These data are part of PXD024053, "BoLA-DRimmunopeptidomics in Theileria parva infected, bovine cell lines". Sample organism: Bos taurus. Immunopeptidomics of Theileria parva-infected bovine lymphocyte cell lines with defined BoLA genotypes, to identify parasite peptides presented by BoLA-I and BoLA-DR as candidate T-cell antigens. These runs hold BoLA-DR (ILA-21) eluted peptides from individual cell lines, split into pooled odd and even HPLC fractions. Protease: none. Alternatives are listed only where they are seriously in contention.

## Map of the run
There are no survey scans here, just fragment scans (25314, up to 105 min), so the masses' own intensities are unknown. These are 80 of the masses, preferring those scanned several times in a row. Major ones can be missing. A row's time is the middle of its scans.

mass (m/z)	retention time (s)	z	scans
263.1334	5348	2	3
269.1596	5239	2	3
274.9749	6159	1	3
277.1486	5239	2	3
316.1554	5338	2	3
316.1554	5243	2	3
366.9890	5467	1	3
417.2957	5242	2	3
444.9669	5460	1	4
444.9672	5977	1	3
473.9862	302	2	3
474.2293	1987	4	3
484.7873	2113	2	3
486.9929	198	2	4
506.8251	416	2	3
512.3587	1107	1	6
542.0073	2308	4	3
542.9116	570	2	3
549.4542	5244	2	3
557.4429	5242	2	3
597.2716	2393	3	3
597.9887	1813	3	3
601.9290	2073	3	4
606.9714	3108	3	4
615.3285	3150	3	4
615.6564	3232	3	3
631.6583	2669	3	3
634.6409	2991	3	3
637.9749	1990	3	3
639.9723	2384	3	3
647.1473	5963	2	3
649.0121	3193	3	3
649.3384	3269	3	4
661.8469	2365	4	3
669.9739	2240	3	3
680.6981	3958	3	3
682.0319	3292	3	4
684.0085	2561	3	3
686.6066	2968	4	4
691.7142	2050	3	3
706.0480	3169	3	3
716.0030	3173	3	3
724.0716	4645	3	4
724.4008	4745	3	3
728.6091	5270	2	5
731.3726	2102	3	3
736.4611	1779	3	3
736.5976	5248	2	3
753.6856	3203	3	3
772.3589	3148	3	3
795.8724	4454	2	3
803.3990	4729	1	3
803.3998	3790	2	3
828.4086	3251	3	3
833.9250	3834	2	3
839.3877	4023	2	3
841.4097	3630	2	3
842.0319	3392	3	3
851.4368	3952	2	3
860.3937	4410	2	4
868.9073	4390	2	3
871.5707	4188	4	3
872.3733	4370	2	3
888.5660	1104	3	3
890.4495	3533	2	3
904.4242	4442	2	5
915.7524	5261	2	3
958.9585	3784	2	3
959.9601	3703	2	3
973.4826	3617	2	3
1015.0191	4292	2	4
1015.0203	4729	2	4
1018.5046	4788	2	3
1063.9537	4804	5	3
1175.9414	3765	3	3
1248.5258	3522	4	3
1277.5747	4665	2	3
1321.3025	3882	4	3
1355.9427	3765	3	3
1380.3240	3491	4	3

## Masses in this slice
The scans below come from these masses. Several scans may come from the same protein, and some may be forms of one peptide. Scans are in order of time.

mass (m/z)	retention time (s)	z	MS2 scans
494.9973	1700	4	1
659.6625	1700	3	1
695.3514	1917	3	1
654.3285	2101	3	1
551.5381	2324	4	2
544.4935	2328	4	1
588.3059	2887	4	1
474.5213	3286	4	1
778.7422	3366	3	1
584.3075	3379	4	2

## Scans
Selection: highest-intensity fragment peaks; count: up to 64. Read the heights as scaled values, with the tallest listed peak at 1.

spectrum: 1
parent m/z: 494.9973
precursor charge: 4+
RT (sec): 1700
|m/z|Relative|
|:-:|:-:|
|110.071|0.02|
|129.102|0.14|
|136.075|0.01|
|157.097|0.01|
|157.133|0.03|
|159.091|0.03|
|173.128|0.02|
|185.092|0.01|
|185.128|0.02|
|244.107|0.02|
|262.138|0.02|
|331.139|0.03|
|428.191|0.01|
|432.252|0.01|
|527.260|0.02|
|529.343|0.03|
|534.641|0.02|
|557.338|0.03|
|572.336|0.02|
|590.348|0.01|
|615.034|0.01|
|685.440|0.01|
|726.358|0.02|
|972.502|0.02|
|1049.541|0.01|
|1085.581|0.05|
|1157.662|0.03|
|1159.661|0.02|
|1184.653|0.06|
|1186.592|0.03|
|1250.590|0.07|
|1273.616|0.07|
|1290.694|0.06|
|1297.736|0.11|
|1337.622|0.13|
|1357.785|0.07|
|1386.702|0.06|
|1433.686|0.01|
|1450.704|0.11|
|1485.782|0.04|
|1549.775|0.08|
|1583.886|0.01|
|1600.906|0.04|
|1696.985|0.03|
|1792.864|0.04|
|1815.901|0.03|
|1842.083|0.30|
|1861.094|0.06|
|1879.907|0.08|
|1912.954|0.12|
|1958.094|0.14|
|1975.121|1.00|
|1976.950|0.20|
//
Plausible peptides:
- PSGWVLSHM(ox)ENYKKRE: 90%
Identified fragments: {"110.071": "immonium H", "136.075": "immonium Y", "157.097": "a2", "159.091": "immonium W", "185.092": "b2", "428.191": "b4", "432.252": "y3", "527.260": "b5", "1049.541": "y8-CH4SO", "1186.592": "y9-CH4SO", "1250.590": "y9", "1273.616": "y10-CH4SO", "1337.622": "y10", "1386.702": "y11-CH4SO", "1433.686": "y11-NH3", "1450.704": "y11", "1485.782": "y12-CH4SO", "1549.775": "y12", "1792.864": "y14", "1815.901": "y15-CH4SO", "1879.907": "y15", "1976.950": "precursor"}

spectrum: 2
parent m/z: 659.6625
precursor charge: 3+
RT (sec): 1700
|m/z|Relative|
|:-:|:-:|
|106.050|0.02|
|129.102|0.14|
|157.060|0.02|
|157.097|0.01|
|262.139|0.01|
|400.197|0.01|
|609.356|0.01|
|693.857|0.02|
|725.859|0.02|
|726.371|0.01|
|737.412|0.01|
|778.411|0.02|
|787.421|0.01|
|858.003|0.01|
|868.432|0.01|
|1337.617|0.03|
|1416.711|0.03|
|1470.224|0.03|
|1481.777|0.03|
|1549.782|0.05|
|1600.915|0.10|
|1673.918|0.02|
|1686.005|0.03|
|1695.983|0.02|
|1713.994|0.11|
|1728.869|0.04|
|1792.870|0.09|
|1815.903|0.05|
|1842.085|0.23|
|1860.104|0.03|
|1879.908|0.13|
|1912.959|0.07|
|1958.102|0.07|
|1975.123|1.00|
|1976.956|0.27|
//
The same neutral mass as scan 1, in a different charge state and at about the same time. The peaks in common include that scan's y10, y12, y14 and y15.
Plausible peptides:
- PSGWVLSHM(ox)ENYKKRE: 90%
Identified fragments: {"157.097": "a2", "693.857": "y11-CH4SO++", "725.859": "y11++", "868.432": "y13++", "1337.617": "y10", "1549.782": "y12", "1728.869": "y14-CH4SO", "1792.870": "y14", "1815.903": "y15-CH4SO", "1879.908": "y15", "1976.956": "precursor"}

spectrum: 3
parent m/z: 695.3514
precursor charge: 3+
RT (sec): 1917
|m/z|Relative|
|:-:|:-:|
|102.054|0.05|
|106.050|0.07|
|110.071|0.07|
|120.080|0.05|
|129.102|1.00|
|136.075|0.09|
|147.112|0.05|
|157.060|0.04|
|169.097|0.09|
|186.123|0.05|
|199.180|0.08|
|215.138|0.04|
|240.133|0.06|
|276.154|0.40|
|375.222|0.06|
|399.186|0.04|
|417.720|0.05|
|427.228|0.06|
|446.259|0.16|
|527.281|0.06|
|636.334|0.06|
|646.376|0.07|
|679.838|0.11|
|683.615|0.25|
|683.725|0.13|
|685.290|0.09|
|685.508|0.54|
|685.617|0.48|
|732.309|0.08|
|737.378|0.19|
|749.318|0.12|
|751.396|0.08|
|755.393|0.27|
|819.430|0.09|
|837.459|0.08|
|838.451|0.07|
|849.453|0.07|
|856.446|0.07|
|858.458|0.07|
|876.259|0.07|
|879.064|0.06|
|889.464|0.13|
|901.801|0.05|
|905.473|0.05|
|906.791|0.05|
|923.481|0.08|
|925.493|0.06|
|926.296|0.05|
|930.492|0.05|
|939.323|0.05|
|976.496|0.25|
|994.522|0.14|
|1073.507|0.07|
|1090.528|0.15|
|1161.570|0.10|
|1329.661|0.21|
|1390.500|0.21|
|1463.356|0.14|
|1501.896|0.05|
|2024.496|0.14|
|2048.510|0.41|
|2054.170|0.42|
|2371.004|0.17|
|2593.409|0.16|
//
Plausible peptides:
- EVKPAETPAANSDQTVAVKE: 90%
Identified fragments: {"102.054": "a1", "240.133": "int(PAA)", "276.154": "y2", "375.222": "y3", "399.186": "int(PAET)", "417.720": "b8-H2O++", "446.259": "y4", "636.334": "b6-H2O", "646.376": "y6", "737.378": "b7-H2O", "755.393": "b7", "889.464": "y8", "905.473": "b9-H2O", "923.481": "b9", "976.496": "y9", "994.522": "b10", "1073.507": "y10-NH3", "1090.528": "y10", "1161.570": "y11", "1329.661": "y13"}

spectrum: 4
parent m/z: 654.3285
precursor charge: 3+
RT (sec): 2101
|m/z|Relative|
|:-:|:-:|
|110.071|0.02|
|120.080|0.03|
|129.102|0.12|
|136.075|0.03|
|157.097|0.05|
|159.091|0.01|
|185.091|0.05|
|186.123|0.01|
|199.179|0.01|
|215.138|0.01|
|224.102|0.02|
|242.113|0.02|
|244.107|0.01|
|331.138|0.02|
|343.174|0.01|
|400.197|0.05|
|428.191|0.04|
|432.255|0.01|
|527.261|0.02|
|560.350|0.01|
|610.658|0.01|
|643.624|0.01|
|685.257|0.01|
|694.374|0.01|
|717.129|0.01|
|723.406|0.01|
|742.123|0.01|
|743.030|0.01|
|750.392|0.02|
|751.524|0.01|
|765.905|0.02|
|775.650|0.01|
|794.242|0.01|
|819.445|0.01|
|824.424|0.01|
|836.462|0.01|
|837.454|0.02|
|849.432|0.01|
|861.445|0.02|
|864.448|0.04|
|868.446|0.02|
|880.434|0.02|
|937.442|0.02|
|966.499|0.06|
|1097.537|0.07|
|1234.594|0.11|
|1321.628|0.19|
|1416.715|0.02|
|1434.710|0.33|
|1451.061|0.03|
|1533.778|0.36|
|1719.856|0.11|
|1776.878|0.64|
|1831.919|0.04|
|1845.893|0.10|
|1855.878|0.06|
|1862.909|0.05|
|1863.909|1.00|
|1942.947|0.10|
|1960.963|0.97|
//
Relative to scan 1, this peptide measures about 16.00 Da lighter. Recurring here: that scan's b2, b4, b5 and y3. Moved by the same mass: that scan's y9 to 1234.594, y10 to 1321.628, y11 to 1434.710, y12 to 1533.778, y14 to 1776.878.
Plausible peptides:
- PSGWVLSHMENYKKRE: 99%
Identified fragments: {"110.071": "immonium H", "136.075": "immonium Y", "157.097": "a2", "159.091": "immonium W", "185.091": "b2", "224.102": "b3-H2O", "242.113": "b3", "244.107": "int(GW)", "331.138": "int(SGW)", "343.174": "int(GWV)", "400.197": "a4", "428.191": "b4", "432.255": "y3", "527.261": "b5", "560.350": "y4", "723.406": "y5", "819.445": "y6-H2O", "837.454": "y6", "880.434": "y14-NH3++", "966.499": "y7", "1097.537": "y8", "1234.594": "y9", "1321.628": "y10", "1434.710": "y11", "1533.778": "y12", "1719.856": "y13", "1776.878": "y14", "1845.893": "y15-H2O", "1863.909": "y15", "1960.963": "precursor"}

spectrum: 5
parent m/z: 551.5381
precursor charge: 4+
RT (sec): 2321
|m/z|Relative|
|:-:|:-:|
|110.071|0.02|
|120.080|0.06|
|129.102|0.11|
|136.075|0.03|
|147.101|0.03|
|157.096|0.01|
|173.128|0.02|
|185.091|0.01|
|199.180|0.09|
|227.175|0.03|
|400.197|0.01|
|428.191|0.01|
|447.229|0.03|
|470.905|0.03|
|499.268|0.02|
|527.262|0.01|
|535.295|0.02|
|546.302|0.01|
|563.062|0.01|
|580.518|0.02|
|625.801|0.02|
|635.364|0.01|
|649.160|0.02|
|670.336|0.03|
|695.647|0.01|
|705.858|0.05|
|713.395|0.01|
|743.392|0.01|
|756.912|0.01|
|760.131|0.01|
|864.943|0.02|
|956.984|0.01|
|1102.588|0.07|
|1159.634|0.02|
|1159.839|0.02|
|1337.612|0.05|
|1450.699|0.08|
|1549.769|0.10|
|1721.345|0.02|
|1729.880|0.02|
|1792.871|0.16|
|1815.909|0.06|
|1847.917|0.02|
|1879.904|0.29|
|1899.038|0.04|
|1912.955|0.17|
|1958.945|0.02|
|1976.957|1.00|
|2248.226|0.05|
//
Compared with scan 2, the neutral mass is about 226.16 Da heavier. The peaks in common include that scan's y10, y12, y14 and y15.
Plausible peptides:
- LLPSGWVLSHM(ox)ENYKKRE: 90%
Identified fragments: {"110.071": "immonium H", "136.075": "immonium Y", "157.096": "int(PS-CO)", "185.091": "int(PS)", "199.180": "a2", "227.175": "b2", "428.191": "int(PSGW)", "527.262": "int(PSGWV)", "625.801": "y9++", "1337.612": "y10", "1450.699": "y11", "1549.769": "y12", "1792.871": "y14", "1815.909": "y15-CH4SO", "1879.904": "y15", "1912.955": "y16-CH4SO", "1958.945": "y16-H2O", "1976.957": "y16"}

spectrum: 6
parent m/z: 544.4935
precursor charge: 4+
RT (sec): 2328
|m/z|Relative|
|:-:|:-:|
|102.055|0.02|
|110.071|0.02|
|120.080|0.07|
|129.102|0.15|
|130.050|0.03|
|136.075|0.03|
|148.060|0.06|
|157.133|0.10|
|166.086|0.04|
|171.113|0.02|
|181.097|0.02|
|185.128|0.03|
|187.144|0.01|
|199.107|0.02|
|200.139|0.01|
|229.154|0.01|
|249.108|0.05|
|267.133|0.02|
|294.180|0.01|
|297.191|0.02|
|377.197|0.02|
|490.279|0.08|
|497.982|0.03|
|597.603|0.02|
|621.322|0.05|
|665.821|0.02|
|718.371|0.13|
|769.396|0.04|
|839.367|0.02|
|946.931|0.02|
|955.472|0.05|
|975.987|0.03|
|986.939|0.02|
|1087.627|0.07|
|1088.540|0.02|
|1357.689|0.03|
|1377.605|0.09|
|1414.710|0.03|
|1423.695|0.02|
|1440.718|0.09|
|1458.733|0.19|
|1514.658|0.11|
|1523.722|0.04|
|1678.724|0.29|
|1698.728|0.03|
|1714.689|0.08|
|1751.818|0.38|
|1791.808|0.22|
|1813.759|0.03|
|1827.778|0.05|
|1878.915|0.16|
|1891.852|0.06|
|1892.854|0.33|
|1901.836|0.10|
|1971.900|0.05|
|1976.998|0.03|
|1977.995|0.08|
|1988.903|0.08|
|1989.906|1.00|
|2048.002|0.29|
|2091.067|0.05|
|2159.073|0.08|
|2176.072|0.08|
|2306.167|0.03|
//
Plausible peptides: unknown
A peptide near this m/z would explain some peaks: KPAKPMSQMRMATPMLMRA, charge 4, m/z 544.78; its peaks: b3 297.191, y3 377.197, y4 490.279, y5 621.322, y6 718.371, b12 1357.689, b13 1458.733, y13 1523.722, y15 1751.818, y18 2048.002

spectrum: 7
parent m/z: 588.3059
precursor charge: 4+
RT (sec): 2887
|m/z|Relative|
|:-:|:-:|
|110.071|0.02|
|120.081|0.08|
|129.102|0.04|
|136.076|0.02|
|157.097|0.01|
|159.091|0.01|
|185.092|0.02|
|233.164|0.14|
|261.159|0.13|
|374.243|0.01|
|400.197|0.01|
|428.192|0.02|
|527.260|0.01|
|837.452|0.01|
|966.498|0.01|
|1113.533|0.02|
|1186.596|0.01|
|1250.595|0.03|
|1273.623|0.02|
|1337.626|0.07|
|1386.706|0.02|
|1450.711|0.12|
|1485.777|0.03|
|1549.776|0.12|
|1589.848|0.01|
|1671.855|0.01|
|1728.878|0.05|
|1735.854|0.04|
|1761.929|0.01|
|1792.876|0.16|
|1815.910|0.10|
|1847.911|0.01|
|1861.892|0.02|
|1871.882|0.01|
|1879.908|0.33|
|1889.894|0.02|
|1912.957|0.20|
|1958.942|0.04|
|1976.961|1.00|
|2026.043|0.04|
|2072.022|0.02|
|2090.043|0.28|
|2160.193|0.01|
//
Relative to scan 5, the neutral mass is about 147.07 Da heavier. Recurring here: scan 5's y10, y11, y12, y14, y15 and y16. Shifted by that mass: scan 5's b2 to 374.243 (b3 here).
Plausible peptides:
- FLLPSGWVLSHM(ox)ENYKKRE: 99%
Identified fragments: {"110.071": "immonium H", "120.081": "immonium F", "136.076": "immonium Y", "157.097": "int(PS-CO)", "159.091": "immonium W", "185.092": "int(PS)", "233.164": "a2", "261.159": "b2", "374.243": "b3", "428.192": "int(PSGW)", "527.260": "int(PSGWV)", "837.452": "y6", "966.498": "y7", "1113.533": "y8", "1186.596": "y9-CH4SO", "1250.595": "y9", "1273.623": "y10-CH4SO", "1337.626": "y10", "1386.706": "y11-CH4SO", "1450.711": "y11", "1485.777": "y12-CH4SO", "1549.776": "y12", "1671.855": "y13-CH4SO", "1728.878": "y14-CH4SO", "1735.854": "y13", "1792.876": "y14", "1815.910": "y15-CH4SO", "1861.892": "y15-H2O", "1879.908": "y15", "1912.957": "y16-CH4SO", "1958.942": "y16-H2O", "1976.961": "y16", "2026.043": "y17-CH4SO", "2072.022": "y17-H2O", "2090.043": "y17"}

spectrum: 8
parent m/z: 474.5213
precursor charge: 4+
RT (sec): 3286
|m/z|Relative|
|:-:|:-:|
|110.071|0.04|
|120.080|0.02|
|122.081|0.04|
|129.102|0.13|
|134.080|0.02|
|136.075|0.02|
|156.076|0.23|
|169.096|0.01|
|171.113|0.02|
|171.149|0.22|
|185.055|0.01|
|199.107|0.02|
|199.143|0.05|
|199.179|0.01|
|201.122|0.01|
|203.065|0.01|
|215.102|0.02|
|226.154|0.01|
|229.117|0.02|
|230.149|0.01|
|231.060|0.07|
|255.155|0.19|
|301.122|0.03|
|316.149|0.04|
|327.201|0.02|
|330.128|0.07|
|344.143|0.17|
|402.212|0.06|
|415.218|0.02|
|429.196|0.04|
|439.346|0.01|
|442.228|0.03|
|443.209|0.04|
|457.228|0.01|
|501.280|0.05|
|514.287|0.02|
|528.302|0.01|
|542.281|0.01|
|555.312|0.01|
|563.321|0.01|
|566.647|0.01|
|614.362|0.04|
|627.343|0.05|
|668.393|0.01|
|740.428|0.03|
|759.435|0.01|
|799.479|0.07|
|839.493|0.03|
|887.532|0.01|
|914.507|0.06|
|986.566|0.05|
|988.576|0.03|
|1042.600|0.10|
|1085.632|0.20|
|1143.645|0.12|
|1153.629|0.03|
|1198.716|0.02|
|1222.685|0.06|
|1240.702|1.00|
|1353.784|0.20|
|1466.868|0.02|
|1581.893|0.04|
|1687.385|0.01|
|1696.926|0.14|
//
Plausible peptides:
- VVDDLLPTKDGKLVFVH: 99%
Identified fragments: {"110.071": "immonium H", "120.080": "immonium F", "156.076": "y1", "171.113": "int(PT-CO)", "171.149": "a2", "199.107": "int(PT)", "199.143": "b2", "201.122": "int(DL-CO)", "203.065": "int(DD-CO)", "215.102": "int(VD)", "229.117": "int(DL)", "230.149": "int(TK)", "231.060": "int(DD)", "327.201": "int(PTK)", "330.128": "int(VDD)", "344.143": "int(DDL)", "402.212": "y3", "429.196": "b4", "442.228": "int(PTKD)", "443.209": "int(VDDL)", "457.228": "int(DDLL)", "501.280": "y4", "514.287": "a5", "542.281": "b5", "563.321": "y10-H2O++", "614.362": "y5", "627.343": "int(PTKDGK)", "668.393": "y12-H2O++", "799.479": "y7", "914.507": "y8", "1042.600": "y9", "1143.645": "y10", "1222.685": "y11-H2O", "1240.702": "y11", "1353.784": "y12", "1466.868": "y13", "1581.893": "y14", "1696.926": "y15"}

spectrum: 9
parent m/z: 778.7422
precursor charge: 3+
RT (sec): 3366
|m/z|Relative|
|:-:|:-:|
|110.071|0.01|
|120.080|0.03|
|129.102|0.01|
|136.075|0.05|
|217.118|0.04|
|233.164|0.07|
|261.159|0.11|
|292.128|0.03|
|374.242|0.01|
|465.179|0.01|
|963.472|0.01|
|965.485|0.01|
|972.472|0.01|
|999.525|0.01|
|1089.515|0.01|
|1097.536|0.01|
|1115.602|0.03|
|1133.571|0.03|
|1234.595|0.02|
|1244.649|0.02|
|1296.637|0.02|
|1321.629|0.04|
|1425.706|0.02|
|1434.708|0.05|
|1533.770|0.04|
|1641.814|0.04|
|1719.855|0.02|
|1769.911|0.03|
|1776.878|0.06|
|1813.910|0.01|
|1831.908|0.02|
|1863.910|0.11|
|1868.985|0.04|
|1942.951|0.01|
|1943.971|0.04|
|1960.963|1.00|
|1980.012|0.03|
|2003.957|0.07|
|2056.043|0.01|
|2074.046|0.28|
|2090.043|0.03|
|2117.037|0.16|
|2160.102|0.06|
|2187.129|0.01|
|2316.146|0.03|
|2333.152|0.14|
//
Compared with scan 7, the neutral mass is about 15.99 Da lighter. Shared peaks include scan 7's b2 and b3. Shifted by that mass: scan 7's y8 to 1097.536, y9 to 1234.595, y10 to 1321.629, y11 to 1434.708, y12 to 1533.770.
Plausible peptides:
- FLLPSGWVLSHMENYKKRE: 99%
Identified fragments: {"110.071": "immonium H", "120.080": "immonium F", "136.075": "immonium Y", "233.164": "a2", "261.159": "b2", "374.242": "b3", "972.472": "y16-NH3++", "1097.536": "y8", "1234.595": "y9", "1321.629": "y10", "1434.708": "y11", "1533.770": "y12", "1719.855": "y13", "1776.878": "y14", "1863.910": "y15", "1942.951": "y16-H2O", "1960.963": "y16", "2056.043": "y17-H2O", "2074.046": "y17", "2187.129": "b18"}

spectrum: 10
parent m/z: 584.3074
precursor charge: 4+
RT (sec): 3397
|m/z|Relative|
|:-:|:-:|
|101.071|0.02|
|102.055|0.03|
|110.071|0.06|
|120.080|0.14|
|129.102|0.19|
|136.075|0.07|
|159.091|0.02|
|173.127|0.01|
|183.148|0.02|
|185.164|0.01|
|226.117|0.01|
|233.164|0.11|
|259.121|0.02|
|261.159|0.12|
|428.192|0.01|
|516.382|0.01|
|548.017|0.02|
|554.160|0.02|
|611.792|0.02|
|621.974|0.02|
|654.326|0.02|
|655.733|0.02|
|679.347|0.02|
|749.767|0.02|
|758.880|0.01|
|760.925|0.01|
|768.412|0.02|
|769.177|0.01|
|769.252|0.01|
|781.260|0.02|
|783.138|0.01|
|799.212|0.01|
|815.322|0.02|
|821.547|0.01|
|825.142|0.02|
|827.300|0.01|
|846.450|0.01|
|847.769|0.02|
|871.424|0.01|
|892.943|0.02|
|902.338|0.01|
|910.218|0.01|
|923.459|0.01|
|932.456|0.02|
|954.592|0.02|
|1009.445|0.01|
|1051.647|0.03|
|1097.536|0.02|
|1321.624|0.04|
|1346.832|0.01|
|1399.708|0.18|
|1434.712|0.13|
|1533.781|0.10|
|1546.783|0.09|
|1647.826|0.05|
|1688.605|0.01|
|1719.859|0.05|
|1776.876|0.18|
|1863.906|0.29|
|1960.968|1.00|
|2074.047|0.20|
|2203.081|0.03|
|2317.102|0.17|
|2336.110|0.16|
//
Same neutral mass as scan 9, in a different charge state. Shared peaks include scan 9's y10, y11, y12, y13, y14, y15, y16 and y17.
Plausible peptides:
- FLLPSGWVLSHMENYKKRE: 99%
Identified fragments: {"102.055": "immonium E", "110.071": "immonium H", "120.080": "immonium F", "136.075": "immonium Y", "159.091": "immonium W", "233.164": "a2", "261.159": "b2", "428.192": "int(PSGW)", "621.974": "y15+++", "654.326": "y16+++", "758.880": "y12-NH3++", "923.459": "y15-H2O++", "932.456": "y15++", "1097.536": "y8", "1321.624": "y10", "1434.712": "y11", "1533.781": "y12", "1719.859": "y13", "1776.876": "y14", "1863.906": "y15", "1960.968": "y16", "2074.047": "y17"}

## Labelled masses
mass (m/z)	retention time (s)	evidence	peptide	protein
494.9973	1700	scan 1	PSGWVLSHM(ox)ENYKKRE	COX8A
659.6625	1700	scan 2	PSGWVLSHM(ox)ENYKKRE	COX8A
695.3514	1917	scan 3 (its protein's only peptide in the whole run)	EVKPAETPAANSDQTVAVKE	BASP1 (rests on one peptide)
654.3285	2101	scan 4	PSGWVLSHMENYKKRE	COX8A
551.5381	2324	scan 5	LLPSGWVLSHM(ox)ENYKKRE	COX8A
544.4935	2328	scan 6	no label	-
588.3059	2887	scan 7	FLLPSGWVLSHM(ox)ENYKKRE	COX8A
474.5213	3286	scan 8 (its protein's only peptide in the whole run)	VVDDLLPTKDGKLVFVH	CAPN1 (rests on one peptide)
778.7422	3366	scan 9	FLLPSGWVLSHMENYKKRE	COX8A
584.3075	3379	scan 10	FLLPSGWVLSHMENYKKRE	COX8A

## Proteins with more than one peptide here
- Scans 1, 2, 4, 5, 7, 9 and 10: 3 peptides of Cytochrome c oxidase subunit 8A, mitochondrial (COX8A, P14622). These scans cover residues 51-69 of its 69 residues.